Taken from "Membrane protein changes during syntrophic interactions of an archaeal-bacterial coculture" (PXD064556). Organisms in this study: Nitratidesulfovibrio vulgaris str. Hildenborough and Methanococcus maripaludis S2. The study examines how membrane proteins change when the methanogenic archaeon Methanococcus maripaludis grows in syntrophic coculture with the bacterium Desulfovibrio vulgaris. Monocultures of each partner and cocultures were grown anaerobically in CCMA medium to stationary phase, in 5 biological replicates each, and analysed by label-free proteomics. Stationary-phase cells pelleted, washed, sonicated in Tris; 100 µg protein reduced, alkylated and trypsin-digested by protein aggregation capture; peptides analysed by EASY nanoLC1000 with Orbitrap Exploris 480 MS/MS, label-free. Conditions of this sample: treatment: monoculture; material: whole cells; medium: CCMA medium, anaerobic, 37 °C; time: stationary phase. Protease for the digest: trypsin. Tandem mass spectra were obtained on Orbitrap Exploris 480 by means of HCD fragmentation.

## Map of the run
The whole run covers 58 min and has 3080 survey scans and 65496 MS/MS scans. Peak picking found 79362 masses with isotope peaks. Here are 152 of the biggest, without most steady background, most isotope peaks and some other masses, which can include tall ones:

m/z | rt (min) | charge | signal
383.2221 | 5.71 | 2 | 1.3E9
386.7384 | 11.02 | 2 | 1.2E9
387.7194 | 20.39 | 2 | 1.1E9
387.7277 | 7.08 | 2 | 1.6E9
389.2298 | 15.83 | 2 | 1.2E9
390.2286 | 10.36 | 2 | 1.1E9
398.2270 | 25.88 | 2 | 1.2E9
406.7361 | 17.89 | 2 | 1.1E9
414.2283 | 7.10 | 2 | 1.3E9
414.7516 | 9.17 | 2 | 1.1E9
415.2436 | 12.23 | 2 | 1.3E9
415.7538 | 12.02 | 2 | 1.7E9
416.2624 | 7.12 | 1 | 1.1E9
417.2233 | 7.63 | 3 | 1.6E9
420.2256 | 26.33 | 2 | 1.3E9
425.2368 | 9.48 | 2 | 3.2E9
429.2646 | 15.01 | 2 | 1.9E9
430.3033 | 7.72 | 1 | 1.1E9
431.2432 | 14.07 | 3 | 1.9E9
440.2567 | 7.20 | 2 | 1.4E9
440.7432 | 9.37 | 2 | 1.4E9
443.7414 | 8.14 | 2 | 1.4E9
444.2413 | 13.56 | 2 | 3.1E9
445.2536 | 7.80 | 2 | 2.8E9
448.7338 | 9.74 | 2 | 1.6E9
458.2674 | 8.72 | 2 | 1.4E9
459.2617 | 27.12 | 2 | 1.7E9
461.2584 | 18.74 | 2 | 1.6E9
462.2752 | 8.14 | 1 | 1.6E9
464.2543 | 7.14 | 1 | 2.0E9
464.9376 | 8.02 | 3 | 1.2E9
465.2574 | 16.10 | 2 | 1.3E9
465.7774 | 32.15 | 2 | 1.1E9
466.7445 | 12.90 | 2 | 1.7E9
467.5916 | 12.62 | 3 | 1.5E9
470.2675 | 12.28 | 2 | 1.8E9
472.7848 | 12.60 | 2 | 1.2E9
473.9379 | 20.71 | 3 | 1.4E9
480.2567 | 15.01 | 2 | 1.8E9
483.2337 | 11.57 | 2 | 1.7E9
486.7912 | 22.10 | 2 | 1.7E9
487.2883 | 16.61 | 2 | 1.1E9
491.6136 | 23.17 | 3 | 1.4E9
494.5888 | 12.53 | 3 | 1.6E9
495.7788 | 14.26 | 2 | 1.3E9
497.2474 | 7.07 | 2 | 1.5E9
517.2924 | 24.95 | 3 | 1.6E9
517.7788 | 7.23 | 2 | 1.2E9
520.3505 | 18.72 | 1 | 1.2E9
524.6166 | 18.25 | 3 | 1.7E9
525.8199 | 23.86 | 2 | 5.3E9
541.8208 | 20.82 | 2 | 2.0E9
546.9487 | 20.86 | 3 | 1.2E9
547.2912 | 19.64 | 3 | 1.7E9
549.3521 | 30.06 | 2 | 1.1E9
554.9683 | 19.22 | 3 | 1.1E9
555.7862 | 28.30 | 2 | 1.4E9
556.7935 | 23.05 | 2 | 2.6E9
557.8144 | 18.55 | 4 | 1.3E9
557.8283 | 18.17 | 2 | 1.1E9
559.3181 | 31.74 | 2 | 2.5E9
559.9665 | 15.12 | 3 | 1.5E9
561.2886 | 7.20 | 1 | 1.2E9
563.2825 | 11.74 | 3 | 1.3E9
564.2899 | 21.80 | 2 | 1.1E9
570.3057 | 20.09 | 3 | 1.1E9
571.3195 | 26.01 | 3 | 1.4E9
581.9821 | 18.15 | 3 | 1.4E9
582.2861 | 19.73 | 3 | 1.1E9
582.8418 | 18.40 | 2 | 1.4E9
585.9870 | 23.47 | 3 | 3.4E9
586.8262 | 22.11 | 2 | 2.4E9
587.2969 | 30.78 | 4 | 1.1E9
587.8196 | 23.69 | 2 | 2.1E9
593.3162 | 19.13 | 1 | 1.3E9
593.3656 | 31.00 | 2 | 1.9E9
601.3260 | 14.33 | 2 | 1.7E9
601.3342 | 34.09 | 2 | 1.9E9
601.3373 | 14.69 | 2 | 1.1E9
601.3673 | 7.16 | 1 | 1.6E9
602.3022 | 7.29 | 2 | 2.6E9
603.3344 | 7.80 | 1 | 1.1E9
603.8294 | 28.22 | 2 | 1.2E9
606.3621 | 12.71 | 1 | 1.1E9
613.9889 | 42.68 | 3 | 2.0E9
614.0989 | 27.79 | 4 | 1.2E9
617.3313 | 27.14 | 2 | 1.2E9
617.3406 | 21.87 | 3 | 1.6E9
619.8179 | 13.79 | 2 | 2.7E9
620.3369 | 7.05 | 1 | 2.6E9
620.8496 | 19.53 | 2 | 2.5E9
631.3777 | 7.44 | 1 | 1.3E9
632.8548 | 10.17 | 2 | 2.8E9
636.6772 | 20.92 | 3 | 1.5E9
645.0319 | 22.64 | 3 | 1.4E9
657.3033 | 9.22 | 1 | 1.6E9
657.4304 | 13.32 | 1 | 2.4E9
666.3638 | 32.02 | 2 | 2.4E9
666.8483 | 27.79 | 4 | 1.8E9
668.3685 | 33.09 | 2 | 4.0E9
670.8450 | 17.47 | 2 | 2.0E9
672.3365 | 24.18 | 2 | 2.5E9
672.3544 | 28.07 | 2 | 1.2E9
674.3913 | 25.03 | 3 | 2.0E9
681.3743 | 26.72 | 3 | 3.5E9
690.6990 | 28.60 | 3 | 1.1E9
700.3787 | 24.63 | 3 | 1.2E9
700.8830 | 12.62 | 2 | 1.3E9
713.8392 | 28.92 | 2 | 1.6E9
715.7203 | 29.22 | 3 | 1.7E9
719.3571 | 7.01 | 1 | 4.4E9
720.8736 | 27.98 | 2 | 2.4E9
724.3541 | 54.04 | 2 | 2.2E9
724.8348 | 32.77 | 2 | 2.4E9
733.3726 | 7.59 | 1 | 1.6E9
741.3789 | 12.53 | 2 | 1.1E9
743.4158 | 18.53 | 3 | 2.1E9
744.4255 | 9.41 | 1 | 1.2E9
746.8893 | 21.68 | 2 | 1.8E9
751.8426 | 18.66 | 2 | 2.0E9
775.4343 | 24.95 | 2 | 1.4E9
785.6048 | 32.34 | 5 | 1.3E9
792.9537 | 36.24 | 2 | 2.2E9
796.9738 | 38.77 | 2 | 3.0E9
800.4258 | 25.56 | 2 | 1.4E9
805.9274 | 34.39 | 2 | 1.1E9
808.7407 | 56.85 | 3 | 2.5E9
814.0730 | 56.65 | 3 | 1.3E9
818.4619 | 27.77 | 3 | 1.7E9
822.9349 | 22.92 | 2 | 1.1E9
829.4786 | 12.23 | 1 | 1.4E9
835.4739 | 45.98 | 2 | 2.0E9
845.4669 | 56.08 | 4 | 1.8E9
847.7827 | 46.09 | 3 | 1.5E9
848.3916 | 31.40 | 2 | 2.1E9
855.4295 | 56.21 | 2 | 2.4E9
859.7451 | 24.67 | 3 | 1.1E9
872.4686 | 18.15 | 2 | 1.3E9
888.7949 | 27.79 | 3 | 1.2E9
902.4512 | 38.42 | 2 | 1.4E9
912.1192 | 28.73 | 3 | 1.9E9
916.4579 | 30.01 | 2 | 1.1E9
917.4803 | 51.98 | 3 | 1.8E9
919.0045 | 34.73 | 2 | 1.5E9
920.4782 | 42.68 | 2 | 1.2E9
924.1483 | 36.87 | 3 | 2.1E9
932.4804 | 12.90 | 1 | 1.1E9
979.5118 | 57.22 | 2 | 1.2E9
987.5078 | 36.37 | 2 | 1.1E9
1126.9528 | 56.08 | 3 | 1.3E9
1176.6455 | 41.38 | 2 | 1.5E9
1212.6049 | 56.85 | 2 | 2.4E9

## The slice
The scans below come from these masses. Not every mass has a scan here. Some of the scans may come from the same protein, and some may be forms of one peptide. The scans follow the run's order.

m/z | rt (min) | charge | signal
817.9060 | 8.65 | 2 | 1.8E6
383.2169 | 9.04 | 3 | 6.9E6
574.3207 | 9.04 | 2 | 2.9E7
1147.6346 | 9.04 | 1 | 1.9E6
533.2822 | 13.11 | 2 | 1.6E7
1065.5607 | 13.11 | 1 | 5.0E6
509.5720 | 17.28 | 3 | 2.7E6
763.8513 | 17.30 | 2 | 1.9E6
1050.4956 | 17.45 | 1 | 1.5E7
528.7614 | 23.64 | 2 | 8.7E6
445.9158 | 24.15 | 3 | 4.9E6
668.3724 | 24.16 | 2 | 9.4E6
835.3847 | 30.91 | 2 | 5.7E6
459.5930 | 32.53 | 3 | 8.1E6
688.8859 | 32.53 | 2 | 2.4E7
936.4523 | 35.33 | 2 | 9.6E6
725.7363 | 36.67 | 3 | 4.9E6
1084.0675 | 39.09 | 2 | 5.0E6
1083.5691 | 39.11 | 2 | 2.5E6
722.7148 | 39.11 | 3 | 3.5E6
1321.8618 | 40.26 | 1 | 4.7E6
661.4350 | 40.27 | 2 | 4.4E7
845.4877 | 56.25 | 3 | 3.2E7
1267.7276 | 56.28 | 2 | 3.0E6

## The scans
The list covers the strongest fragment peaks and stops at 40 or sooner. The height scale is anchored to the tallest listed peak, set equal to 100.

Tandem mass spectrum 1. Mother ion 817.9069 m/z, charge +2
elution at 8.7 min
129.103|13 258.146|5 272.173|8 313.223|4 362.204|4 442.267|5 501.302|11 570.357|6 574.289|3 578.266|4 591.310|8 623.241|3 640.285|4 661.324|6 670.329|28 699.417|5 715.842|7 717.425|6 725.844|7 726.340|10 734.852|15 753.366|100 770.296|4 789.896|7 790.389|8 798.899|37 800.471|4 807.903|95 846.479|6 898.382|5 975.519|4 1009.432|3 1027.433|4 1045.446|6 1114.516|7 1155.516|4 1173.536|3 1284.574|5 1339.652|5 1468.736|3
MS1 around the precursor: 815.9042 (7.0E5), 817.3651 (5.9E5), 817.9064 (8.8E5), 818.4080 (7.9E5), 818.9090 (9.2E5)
Fragment assignments: 898.38 [b8], 1027.43 [b9 +E], 129.10 [y1-H2O], 1009.43 [b9-H2O]
Peptide call: KHADTDTEEYIKGK
Chance of being right: 0.45

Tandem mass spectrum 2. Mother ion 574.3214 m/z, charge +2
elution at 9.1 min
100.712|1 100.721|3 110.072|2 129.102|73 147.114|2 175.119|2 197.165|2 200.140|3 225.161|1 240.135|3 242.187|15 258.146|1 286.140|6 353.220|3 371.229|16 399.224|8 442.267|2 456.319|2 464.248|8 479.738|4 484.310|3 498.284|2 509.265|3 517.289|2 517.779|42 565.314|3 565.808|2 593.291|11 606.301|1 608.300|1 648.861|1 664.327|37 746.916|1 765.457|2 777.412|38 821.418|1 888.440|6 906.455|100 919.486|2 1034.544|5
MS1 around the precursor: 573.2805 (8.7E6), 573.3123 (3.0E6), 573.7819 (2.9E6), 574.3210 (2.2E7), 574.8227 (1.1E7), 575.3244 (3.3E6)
Fragment assignments: 175.12 [y1 +R], 464.25 [y4 +STT], 593.29 [y5 +E], 664.33 [y6 +A], 777.41 [y7 +I], 906.46 [y8 +E], 1034.54 [y9 +K], 517.78 [y9 2+], 242.19 [b2 +IK], 371.23 [b3 +E], 484.31 [b4 +I], 888.44 [y8-H2O], 509.27 [y9-NH3 2+], 225.16 [b2-NH3], 353.22 [b3-H2O], 456.32 [a4], 565.31 [precursor-H2O 2+], 565.81 [precursor-NH3 2+], 240.14 [internal KE-H2O], 258.15 [internal KE], 442.27 [internal KEIA]
Peptide call: IKEIAESTTR
Chance of being right: 0.99

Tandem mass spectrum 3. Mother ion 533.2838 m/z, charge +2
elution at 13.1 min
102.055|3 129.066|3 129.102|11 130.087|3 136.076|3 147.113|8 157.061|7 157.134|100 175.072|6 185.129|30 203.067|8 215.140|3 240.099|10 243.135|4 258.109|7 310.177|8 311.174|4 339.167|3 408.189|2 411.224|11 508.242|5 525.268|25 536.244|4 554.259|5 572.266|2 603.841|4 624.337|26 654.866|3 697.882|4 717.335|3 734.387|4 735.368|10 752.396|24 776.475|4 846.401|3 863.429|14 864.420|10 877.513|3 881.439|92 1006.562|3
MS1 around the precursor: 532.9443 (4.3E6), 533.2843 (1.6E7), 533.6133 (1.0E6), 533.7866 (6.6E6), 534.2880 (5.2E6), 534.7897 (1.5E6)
Fragment assignments: 147.11 [y1 +K], 310.18 [y2 +Y], 411.22 [y3 +T], 525.27 [y4 +N], 624.34 [y5 +V], 752.40 [y6 +Q], 881.44 [y7 +E], 185.13 [b2 +AI], 129.10 [y1-H2O], 130.09 [y1-NH3], 508.24 [y4-NH3], 734.39 [y6-H2O], 735.37 [y6-NH3], 863.43 [y7-H2O], 864.42 [y7-NH3], 157.13 [a2], 215.14 [internal IE-CO], 240.10 [internal EQ-H2O], 243.14 [internal IE], 258.11 [internal EQ], 102.06 [imm E], 136.08 [imm Y]
Peptide call: AIEQVNTYK
Chance of being right: 0.99

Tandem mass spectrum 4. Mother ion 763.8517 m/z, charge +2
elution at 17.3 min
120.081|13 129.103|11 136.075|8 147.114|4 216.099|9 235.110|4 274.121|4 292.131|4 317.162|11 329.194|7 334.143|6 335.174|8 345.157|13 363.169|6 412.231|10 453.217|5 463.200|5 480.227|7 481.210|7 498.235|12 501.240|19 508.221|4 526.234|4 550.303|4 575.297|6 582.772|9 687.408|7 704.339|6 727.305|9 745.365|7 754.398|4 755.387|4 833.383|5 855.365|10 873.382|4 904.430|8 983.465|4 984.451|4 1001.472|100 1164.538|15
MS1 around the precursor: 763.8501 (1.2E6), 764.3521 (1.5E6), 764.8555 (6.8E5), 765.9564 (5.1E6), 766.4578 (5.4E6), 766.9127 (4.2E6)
Fragment assignments: 147.11 [y1 +K], 412.23 [y3 +HQ], 575.30 [y4 +Y], 704.34 [y5 +E], 833.38 [y6 +E], 904.43 [y7 +A], 1001.47 [y8 +P], 501.24 [y8 2+], 1164.54 [y9 +Y], 582.77 [y9 2+], 216.10 [b3 +AGS], 363.17 [b4 +F], 526.23 [b5 +Y], 129.10 [y1-H2O], 983.47 [y8-H2O], 984.45 [y8-NH3], 345.16 [b4-H2O], 508.22 [b5-H2O], 335.17 [a4], 498.24 [a5], 235.11 [internal SF], 274.12 [internal GSF-H2O], 292.13 [internal GSF], 727.31 [internal PAEEYH], 120.08 [imm F], 136.08 [imm Y]
Peptide call: AGSFYPAEEYHQK
Chance of being right: 0.99

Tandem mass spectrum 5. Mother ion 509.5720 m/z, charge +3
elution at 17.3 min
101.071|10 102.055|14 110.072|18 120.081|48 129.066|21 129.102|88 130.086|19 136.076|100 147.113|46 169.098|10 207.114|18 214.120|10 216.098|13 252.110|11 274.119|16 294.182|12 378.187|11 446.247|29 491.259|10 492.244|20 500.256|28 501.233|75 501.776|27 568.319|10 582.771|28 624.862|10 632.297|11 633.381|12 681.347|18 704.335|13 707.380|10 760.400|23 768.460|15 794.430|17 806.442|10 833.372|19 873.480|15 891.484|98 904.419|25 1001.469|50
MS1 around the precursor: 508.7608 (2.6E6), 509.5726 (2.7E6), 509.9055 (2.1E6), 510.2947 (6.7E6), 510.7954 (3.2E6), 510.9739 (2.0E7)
Same neutral mass as scan 4, at another charge and at about the same time. The peaks in common include that scan's b3, y1, y5, y6, y7, y8, y8 2+ and y9 2+.
Fragment assignments: 147.11 [y1 +K], 704.34 [y5], 833.37 [y6 +E], 904.42 [y7 +A], 1001.47 [y8 +P], 501.23 [y8 2+], 582.77 [y9 2+ +Y], 129.07 [b2 +AG], 216.10 [b3 +S], 129.10 [y1-H2O], 130.09 [y1-NH3], 101.07 [a2], 169.10 [internal PA], 102.06 [imm E], 110.07 [imm H], 120.08 [imm F], 136.08 [imm Y]
Peptide call: AGSFYPAEEYHQK
Chance of being right: 0.99

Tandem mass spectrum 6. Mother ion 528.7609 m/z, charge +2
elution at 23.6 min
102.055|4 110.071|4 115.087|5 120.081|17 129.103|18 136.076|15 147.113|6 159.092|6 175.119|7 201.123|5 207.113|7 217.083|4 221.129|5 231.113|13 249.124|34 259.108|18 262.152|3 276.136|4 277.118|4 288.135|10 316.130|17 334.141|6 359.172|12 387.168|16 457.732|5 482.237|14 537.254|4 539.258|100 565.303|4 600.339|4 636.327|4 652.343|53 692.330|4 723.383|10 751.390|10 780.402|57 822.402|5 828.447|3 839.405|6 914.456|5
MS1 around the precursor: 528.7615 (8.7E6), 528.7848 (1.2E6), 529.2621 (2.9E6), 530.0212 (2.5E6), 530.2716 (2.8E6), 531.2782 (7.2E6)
Fragment assignments: 175.12 [y1 +R], 262.15 [y2 +S], 482.24 [y4 +GY], 539.26 [y5 +G], 652.34 [y6 +L], 723.38 [y7 +A], 780.40 [y8 +G], 277.12 [b2 +EF], 334.14 [b3 +G], 259.11 [b2-H2O], 316.13 [b3-H2O], 387.17 [b4-H2O], 102.06 [a1], 249.12 [a2], 276.14 [internal FGA], 120.08 [imm F], 136.08 [imm Y]
Peptide call: EFGALGGYSR
Chance of being right: 0.99

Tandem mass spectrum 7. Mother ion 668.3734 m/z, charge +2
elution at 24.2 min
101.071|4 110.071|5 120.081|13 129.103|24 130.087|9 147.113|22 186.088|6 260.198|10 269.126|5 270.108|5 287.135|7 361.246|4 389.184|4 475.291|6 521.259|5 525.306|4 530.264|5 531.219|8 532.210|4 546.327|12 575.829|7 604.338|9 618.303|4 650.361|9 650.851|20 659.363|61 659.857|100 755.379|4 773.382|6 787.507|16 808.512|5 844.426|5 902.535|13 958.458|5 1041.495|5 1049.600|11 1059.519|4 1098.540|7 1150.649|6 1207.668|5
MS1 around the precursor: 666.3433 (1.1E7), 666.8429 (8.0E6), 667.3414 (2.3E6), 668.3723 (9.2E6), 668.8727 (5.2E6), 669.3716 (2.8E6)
Fragment assignments: 147.11 [y1 +K], 260.20 [y2 +L], 361.25 [y3 +T], 475.29 [y4 +N], 546.33 [y5 +A], 787.51 [y7 +KL], 902.54 [y8 +D], 1049.60 [y9 +F], 525.31 [y9 2+], 1150.65 [y10 +T], 575.83 [y10 2+], 1207.67 [y11 +G], 604.34 [y11 2+], 186.09 [b2 +QG], 287.14 [b3 +T], 129.10 [y1-H2O], 130.09 [y1-NH3], 269.13 [b3-H2O], 270.11 [b3-NH3], 531.22 [b5-H2O], 532.21 [b5-NH3], 773.38 [b7-NH3], 844.43 [b8-NH3], 958.46 [b9-NH3], 1059.52 [b10-NH3], 530.26 [b10-NH3 2+], 101.07 [a1], 659.36 [precursor-H2O 2+], 659.86 [precursor-NH3 2+], 120.08 [imm F]
Peptide call: QGTFDKLANTLK
Chance of being right: 0.99

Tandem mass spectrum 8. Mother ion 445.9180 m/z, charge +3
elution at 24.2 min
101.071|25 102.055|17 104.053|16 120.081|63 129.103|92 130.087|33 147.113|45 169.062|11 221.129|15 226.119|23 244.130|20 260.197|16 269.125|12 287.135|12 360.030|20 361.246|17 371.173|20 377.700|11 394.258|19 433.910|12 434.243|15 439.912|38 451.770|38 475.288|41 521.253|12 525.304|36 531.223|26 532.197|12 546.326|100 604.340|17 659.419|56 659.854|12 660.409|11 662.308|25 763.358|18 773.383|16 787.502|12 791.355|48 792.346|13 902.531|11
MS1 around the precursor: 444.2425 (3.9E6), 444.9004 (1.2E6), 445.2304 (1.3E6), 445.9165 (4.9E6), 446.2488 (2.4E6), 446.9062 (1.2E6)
The same neutral mass as scan 7, at another charge and at about the same time. Shared peaks include scan 7's y2, y3, y4, y5, y7, y8, y9 2+ and y11 2+.
Fragment assignments: 147.11 [y1 +K], 260.20 [y2 +L], 361.25 [y3 +T], 475.29 [y4 +N], 546.33 [y5 +A], 787.50 [y7 +KL], 394.26 [y7 2+], 902.53 [y8 +D], 451.77 [y8 2+], 525.30 [y9 2+ +F], 604.34 [y11 2+ +GT], 287.14 [b3 +QGT], 129.10 [y1-H2O], 130.09 [y1-NH3], 169.06 [b2-NH3], 269.13 [b3-H2O], 531.22 [b5-H2O], 773.38 [b7-NH3], 101.07 [a1], 439.91 [precursor-H2O 3+], 244.13 [internal DK], 120.08 [imm F]
Peptide call: QGTFDKLANTLK
Chance of being right: 0.99

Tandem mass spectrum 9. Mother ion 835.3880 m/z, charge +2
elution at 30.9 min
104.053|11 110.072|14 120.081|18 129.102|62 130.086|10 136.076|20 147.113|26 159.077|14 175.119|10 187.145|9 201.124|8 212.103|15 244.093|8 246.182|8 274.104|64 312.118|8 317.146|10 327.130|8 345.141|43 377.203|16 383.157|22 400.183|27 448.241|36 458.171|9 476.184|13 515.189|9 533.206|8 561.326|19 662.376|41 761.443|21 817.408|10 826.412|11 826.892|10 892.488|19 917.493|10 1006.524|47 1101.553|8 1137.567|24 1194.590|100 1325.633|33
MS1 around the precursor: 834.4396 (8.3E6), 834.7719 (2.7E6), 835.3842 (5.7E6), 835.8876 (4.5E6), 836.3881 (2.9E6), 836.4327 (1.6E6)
Fragment assignments: 147.11 [y1 +K], 377.20 [y3 +TE], 448.24 [y4 +A], 561.33 [y5 +I], 662.38 [y6 +T], 761.44 [y7 +V], 892.49 [y8 +M], 1006.52 [y9 +N], 1137.57 [y10 +M], 1194.59 [y11 +G], 1325.63 [y12 +M], 159.08 [b2 +TG], 274.10 [b3 +D], 345.14 [b4 +A], 476.18 [b5 +M], 533.21 [b6 +G], 129.10 [y1-H2O], 130.09 [y1-NH3], 327.13 [b4-H2O], 458.17 [b5-H2O], 515.19 [b6-H2O], 317.15 [a4], 201.12 [internal VT], 244.09 [internal GDA], 104.05 [imm M]
Peptide call: TGDAMGMNMVTIATEK
Chance of being right: 0.99

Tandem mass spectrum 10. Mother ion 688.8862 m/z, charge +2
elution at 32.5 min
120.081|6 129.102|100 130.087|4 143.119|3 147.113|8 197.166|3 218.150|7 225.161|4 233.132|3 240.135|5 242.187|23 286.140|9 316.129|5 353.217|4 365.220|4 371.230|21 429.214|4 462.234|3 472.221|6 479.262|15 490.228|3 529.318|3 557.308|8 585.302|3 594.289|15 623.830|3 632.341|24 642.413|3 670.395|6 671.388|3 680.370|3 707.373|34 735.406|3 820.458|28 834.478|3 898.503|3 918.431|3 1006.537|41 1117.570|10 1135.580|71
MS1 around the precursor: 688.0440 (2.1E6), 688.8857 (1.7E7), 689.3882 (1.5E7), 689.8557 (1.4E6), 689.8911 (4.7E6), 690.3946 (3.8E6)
Fragment assignments: 147.11 [y1 +K], 218.15 [y2 +A], 365.22 [y3 +F], 479.26 [y4 +N], 594.29 [y5 +D], 707.37 [y6 +L], 820.46 [y7 +I], 1006.54 [y8 +W], 1135.58 [y9 +E], 632.34 [y10 2+ +K], 242.19 [b2 +LK], 371.23 [b3 +E], 557.31 [b4 +W], 670.40 [b5 +I], 898.50 [b7 +LD], 129.10 [y1-H2O], 130.09 [y1-NH3], 462.23 [y4-NH3], 1117.57 [y9-H2O], 623.83 [y10-NH3 2+], 225.16 [b2-NH3], 353.22 [b3-H2O], 680.37 [precursor-NH3 2+], 316.13 [internal EW], 429.21 [internal EWI], 490.23 [internal LDNF], 120.08 [imm F]
Peptide call: LKEWILDNFAK
Chance of being right: 0.99

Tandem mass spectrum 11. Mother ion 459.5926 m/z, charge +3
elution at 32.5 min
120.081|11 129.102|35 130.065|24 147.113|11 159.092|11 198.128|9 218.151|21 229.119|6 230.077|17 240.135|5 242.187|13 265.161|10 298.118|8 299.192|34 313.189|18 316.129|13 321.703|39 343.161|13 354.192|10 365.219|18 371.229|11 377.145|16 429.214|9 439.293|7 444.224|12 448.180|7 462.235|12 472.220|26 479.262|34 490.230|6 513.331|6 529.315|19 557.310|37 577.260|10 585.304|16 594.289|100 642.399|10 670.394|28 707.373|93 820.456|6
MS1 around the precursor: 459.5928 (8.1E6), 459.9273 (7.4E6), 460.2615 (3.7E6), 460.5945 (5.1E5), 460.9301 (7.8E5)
Same neutral mass as scan 10, in a different charge state and at about the same time. The peaks in common include that scan's b5, y1, y2, y3, y4, y5, y6 and y7.
Fragment assignments: 147.11 [y1 +K], 218.15 [y2 +A], 365.22 [y3 +F], 479.26 [y4 +N], 240.14 [y4 2+], 594.29 [y5 +D], 707.37 [y6 +L], 354.19 [y6 2+], 820.46 [y7 +I], 242.19 [b2 +LK], 371.23 [b3 +E], 557.31 [b4 +W], 670.39 [b5 +I], 129.10 [y1-H2O], 462.24 [y4-NH3], 577.26 [y5-NH3], 529.32 [a4], 642.40 [a5], 229.12 [internal LD], 230.08 [internal DN], 298.12 [internal EW-H2O], 316.13 [internal EW], 343.16 [internal LDN], 377.15 [internal DNF], 429.21 [internal EWI], 444.22 [internal KEW], 490.23 [internal LDNF], 120.08 [imm F], 159.09 [imm W]
Peptide call: LKEWILDNFAK
Chance of being right: 0.99

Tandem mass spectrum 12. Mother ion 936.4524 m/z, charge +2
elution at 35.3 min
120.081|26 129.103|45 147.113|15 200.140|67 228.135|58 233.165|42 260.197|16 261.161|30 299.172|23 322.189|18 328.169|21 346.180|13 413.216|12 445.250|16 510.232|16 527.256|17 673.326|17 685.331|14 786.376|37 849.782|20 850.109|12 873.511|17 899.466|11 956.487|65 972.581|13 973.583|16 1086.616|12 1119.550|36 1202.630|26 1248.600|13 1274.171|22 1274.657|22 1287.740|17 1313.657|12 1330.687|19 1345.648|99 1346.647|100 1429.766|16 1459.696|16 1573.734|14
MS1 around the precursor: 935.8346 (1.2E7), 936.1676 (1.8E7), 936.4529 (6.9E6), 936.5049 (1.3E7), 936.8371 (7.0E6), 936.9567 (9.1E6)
Fragment assignments: 322.19 [y2 +FR], 685.33 [y5 +SFE], 786.38 [y6 +T], 899.47 [y7 +I], 956.49 [y8 +G], 1119.55 [y9 +Y], 1248.60 [y10 +E], 1345.65 [y11 +P], 673.33 [y11 2+], 1459.70 [y12 +N], 1573.73 [y13 +N], 228.14 [b2 +NI], 299.17 [b3 +A], 413.22 [b4 +N], 527.26 [b5 +N], 510.23 [b5-NH3], 200.14 [a2], 120.08 [imm F], 1346.65 [y11 isotope]
Peptide call: NIANNPEYGITSFEFR
Chance of being right: 0.99

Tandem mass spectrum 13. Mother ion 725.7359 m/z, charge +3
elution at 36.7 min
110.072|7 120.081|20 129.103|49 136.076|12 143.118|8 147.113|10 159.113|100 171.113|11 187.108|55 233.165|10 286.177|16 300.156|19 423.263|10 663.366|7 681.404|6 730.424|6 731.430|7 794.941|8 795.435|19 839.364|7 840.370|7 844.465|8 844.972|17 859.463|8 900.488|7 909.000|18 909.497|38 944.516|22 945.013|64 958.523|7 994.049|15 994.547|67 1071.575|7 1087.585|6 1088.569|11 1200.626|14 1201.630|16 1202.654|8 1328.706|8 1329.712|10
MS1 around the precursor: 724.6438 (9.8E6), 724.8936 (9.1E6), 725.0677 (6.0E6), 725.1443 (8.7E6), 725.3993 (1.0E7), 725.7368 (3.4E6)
Fragment assignments: 147.11 [y1 +K], 423.26 [y3 +YL], 1071.58 [y8], 1200.63 [y9 +E], 1328.71 [y10 +K], 794.94 [y12 2+ +FL], 844.47 [y13 2+ +V], 909.00 [y14 2+ +E], 944.52 [y15 2+ +A], 994.05 [y16 2+ +V], 187.11 [b2 +SV], 286.18 [b3 +V], 129.10 [y1-H2O], 663.37 [y5-NH3], 900.49 [y14-NH3 2+], 159.11 [a2], 143.12 [internal VA-CO], 171.11 [internal VA], 300.16 [internal VAE], 120.08 [imm F], 136.08 [imm Y], 844.97 [y13 2+ isotope], 909.50 [y14 2+ isotope], 945.01 [y15 2+ isotope], 994.55 [y16 2+ isotope], 1201.63 [y9 isotope], 1329.71 [y10 isotope]
Peptide call: SVVAEVFLKEEYVEKYLK picked at isotope +2
Chance of being right: 0.99

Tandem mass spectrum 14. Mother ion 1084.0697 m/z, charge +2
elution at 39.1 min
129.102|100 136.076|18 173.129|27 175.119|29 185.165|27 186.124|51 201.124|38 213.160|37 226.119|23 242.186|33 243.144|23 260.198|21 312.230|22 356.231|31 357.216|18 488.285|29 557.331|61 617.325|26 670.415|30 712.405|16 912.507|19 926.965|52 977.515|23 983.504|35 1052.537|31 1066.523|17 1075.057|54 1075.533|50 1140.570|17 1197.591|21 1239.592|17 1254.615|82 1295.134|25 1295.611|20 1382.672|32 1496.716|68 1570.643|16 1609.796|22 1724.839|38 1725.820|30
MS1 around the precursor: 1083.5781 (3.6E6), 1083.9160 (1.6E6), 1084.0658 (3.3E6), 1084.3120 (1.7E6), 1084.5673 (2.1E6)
Fragment assignments: 175.12 [y1 +R], 488.29 [y4 +ALE], 617.33 [y5 +E], 977.52 [y8 +NFV], 1140.57 [y9 +Y], 1197.59 [y10 +G], 1254.62 [y11 +G], 1382.67 [y12 +Q], 1496.72 [y13 +N], 1609.80 [y14 +I], 1724.84 [y15 +D], 926.97 [y16 2+ +K], 983.50 [y17 2+ +I], 201.12 [b2 +SI], 557.33 [b5 +IKD], 670.42 [b6 +I], 173.13 [a2], 1075.06 [precursor-NH3 2+], 242.19 [internal IK], 357.22 [internal IKD], 136.08 [imm Y]
Peptide call: SIIKDINQGGYNFVEALER picked at isotope +1
Chance of being right: 0.99

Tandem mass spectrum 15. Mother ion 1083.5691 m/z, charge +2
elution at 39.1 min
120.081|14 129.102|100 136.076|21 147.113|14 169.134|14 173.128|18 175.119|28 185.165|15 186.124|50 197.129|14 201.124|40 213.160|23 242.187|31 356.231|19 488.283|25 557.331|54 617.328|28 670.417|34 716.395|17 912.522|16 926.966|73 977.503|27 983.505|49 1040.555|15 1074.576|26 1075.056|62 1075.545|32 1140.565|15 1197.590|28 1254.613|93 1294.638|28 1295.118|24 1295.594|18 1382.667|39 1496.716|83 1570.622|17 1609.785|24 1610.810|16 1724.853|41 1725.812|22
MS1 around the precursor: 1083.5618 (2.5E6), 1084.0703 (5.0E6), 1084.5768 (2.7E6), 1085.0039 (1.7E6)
Fragment assignments: 175.12 [y1 +R], 488.28 [y4 +ALE], 617.33 [y5 +E], 716.40 [y6 +V], 977.50 [y8 +NF], 1140.57 [y9 +Y], 1197.59 [y10 +G], 1254.61 [y11 +G], 1382.67 [y12 +Q], 1496.72 [y13 +N], 1609.79 [y14 +I], 926.97 [y16 2+ +KD], 983.51 [y17 2+ +I], 201.12 [b2 +SI], 557.33 [b5 +IKD], 670.42 [b6 +I], 912.52 [b8 +NQ], 173.13 [a2], 1075.06 [precursor-NH3 2+], 242.19 [internal IK], 120.08 [imm F], 136.08 [imm Y]
Peptide call: SIIKDINQGGYNFVEALER
Chance of being right: 0.99

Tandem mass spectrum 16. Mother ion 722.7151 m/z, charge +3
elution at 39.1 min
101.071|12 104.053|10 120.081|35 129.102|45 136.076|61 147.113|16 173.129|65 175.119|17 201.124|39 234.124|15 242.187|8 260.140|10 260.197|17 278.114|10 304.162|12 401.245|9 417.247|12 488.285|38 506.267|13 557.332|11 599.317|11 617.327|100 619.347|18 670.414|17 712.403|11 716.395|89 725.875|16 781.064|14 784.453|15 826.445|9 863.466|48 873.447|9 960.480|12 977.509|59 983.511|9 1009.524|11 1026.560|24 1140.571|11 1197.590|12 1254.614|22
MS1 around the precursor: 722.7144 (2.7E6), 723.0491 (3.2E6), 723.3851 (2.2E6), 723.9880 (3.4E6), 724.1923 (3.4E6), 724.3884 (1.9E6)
The same neutral mass as scan 15, in a different charge state and at about the same time. Recurring here: scan 15's y4, y5, y6, y8, y9, y10, y11 and y17 2+.
Fragment assignments: 175.12 [y1 +R], 304.16 [y2 +E], 417.25 [y3 +L], 488.29 [y4 +A], 617.33 [y5 +E], 716.40 [y6 +V], 863.47 [y7 +F], 977.51 [y8 +N], 1140.57 [y9 +Y], 1197.59 [y10 +G], 1254.61 [y11 +G], 983.51 [y17 2+], 201.12 [b2 +SI], 557.33 [b5 +IKD], 670.41 [b6 +I], 784.45 [b7 +N], 1026.56 [b10 +QGG], 725.88 [b13 2+ +YNF], 599.32 [y5-H2O], 960.48 [y8-NH3], 1009.52 [b10-NH3], 173.13 [a2], 242.19 [internal IK], 278.11 [internal YN], 101.07 [imm Q], 120.08 [imm F], 136.08 [imm Y]
Peptide call: SIIKDINQGGYNFVEALER
Chance of being right: 0.99

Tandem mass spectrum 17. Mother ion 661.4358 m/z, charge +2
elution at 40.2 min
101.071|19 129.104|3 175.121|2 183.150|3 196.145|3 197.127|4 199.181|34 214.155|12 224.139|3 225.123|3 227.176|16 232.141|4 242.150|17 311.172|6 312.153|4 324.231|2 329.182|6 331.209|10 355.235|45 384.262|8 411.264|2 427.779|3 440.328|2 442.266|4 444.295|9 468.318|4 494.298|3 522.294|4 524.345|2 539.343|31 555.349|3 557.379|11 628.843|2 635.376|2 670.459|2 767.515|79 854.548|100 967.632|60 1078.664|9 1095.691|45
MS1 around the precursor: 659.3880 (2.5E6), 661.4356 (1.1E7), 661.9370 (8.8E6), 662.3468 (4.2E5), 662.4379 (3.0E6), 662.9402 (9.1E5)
Fragment assignments: 175.12 [y1 +R], 232.14 [y2 +G], 331.21 [y3 +V], 444.30 [y4 +I], 557.38 [y5 +L], 670.46 [y6 +I], 767.52 [y7 +P], 384.26 [y7 2+], 854.55 [y8 +S], 427.78 [y8 2+], 967.63 [y9 +I], 1095.69 [y10 +Q], 227.18 [b2 +LI], 355.24 [b3 +Q], 468.32 [b4 +I], 555.35 [b5 +S], 1078.66 [y10-NH3], 539.34 [y10-H2O 2+], 635.38 [b6-NH3], 199.18 [a2], 440.33 [a4], 214.16 [internal IQ-CO], 242.15 [internal IQ], 311.17 [internal QIS-H2O], 324.23 [internal PIL], 329.18 [internal QIS], 411.26 [internal ISPI], 442.27 [internal IQIS], 101.07 [imm Q]
Peptide call: LIQISPILIVGR
Chance of being right: 0.99

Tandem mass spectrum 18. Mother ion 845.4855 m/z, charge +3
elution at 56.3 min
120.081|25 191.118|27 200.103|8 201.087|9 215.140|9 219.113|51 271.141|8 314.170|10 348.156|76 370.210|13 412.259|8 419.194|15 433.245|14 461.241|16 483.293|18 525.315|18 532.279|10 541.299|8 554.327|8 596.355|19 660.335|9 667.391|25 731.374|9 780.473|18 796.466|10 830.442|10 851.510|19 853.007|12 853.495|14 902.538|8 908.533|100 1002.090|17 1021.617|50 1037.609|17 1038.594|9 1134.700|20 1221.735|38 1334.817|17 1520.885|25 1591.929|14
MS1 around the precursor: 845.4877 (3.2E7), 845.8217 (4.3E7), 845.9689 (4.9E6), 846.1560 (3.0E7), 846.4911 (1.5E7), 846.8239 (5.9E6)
Fragment assignments: 525.32 [y5], 596.36 [y6 +A], 667.39 [y7 +A], 780.47 [y8 +L], 851.51 [y9 +A], 908.53 [y10 +G], 1021.62 [y11 +I], 1134.70 [y12 +L], 1221.74 [y13 +S], 1334.82 [y14 +L], 1520.89 [y16 +GE], 1591.93 [y17 +A], 796.47 [y17 2+], 853.01 [y18 2+ +L], 902.54 [y19 2+ +V], 1002.09 [y22 2+ +GAA], 1037.61 [y23 2+ +A], 219.11 [b2 +FA], 348.16 [b3 +E], 461.24 [b4 +I], 532.28 [b5 +A], 660.34 [b7 +GA], 731.37 [b8 +A], 830.44 [b9 +V], 191.12 [a2], 433.25 [a4], 200.10 [internal AGA], 201.09 [internal AE], 271.14 [internal AGAA], 314.17 [internal AEI], 120.08 [imm F]
Peptide call: FAEIAGAAVLAGELSLIGALAAGHLAK
Chance of being right: 0.99

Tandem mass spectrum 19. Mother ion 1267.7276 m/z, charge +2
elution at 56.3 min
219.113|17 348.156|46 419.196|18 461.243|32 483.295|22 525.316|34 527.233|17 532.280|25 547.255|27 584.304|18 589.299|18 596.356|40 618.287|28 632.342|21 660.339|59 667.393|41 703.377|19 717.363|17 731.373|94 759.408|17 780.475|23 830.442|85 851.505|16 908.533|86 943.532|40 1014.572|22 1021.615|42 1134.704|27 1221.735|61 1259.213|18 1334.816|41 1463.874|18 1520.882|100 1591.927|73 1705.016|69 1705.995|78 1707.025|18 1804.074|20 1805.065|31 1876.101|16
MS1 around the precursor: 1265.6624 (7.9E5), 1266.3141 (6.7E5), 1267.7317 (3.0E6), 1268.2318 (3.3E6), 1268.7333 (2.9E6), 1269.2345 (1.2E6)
The same neutral mass as scan 18, at another charge and at about the same time. Shared peaks include that scan's y9, y10, y11, y12, y13, y14, y16 and y17.
Fragment assignments: 525.32 [y5], 596.36 [y6 +A], 667.39 [y7 +A], 780.48 [y8 +L], 851.51 [y9 +A], 908.53 [y10 +G], 1021.62 [y11 +I], 1134.70 [y12 +L], 1221.74 [y13 +S], 1334.82 [y14 +L], 1463.87 [y15 +E], 1520.88 [y16 +G], 1591.93 [y17 +A], 1705.02 [y18 +L], 1804.07 [y19 +V], 219.11 [b2 +FA], 348.16 [b3 +E], 461.24 [b4 +I], 532.28 [b5 +A], 589.30 [b6 +G], 660.34 [b7 +A], 731.37 [b8 +A], 830.44 [b9 +V], 943.53 [b10 +L], 1014.57 [b11 +A], 632.34 [a7], 703.38 [a8], 1259.21 [precursor-NH3 2+], 1805.07 [y19 isotope]
Peptide call: FAEIAGAAVLAGELSLIGALAAGHLAK
Chance of being right: 0.99

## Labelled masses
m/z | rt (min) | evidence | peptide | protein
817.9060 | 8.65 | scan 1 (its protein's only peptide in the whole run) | KHADTDTEEYIKGK (only a guess) | Molybdate/tungstate import ATP-binding protein WtpC (A0A7J9PIY7), if the peptide is right (rests on one peptide)
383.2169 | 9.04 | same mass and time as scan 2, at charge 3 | IKEIAESTTR | hmgA
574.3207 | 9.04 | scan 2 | IKEIAESTTR | hmgA
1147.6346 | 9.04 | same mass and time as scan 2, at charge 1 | IKEIAESTTR | hmgA
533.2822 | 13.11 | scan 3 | AIEQVNTYK | hmgA
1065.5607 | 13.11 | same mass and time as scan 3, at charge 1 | AIEQVNTYK | hmgA
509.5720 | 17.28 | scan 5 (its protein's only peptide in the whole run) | AGSFYPAEEYHQK | msrA (rests on one peptide)
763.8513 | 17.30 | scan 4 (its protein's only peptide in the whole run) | AGSFYPAEEYHQK | msrA (rests on one peptide)
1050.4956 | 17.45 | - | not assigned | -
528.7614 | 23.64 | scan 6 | EFGALGGYSR | Type II secretion system protein GspF domain-containing protein (Q6M178)
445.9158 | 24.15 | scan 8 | QGTFDKLANTLK | Type II secretion system protein GspF domain-containing protein (Q6M178)
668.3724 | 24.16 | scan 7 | QGTFDKLANTLK | Type II secretion system protein GspF domain-containing protein (Q6M178)
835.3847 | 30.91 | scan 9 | TGDAMGMNMVTIATEK | hmgA
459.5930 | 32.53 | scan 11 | LKEWILDNFAK | hmgA
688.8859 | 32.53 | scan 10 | LKEWILDNFAK | hmgA
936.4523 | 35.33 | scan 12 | NIANNPEYGITSFEFR | Type II secretion system protein GspF domain-containing protein (Q6M178)
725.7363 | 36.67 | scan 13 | SVVAEVFLKEEYVEKYLK picked at isotope +2 | hmgA
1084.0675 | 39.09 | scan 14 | SIIKDINQGGYNFVEALER picked at isotope +1 | Type II secretion system protein GspF domain-containing protein (Q6M178)
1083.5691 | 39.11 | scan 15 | SIIKDINQGGYNFVEALER | Type II secretion system protein GspF domain-containing protein (Q6M178)
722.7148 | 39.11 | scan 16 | SIIKDINQGGYNFVEALER | Type II secretion system protein GspF domain-containing protein (Q6M178)
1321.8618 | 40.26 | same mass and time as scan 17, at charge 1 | LIQISPILIVGR | hmgA
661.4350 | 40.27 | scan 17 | LIQISPILIVGR | hmgA
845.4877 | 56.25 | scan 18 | FAEIAGAAVLAGELSLIGALAAGHLAK | hmgA
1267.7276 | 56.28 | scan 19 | FAEIAGAAVLAGELSLIGALAAGHLAK | hmgA

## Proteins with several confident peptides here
- Scans 2, 3, 9, 10, 11, 13, 17, 18 and 19: 7 peptides of 3-hydroxy-3-methylglutaryl coenzyme A reductase (hmgA, Q6M131). These scans cover residues 149-169, 173-184, 194-209, 252-269, 274-282 and 375-401 of its 408 residues.
- Scans 6, 7, 8, 12, 14, 15 and 16: 4 peptides of Type II secretion system protein GspF domain-containing protein (MMP0039, Q6M178). These scans cover residues 9-20, 82-91 and 205-239 of its 352 residues.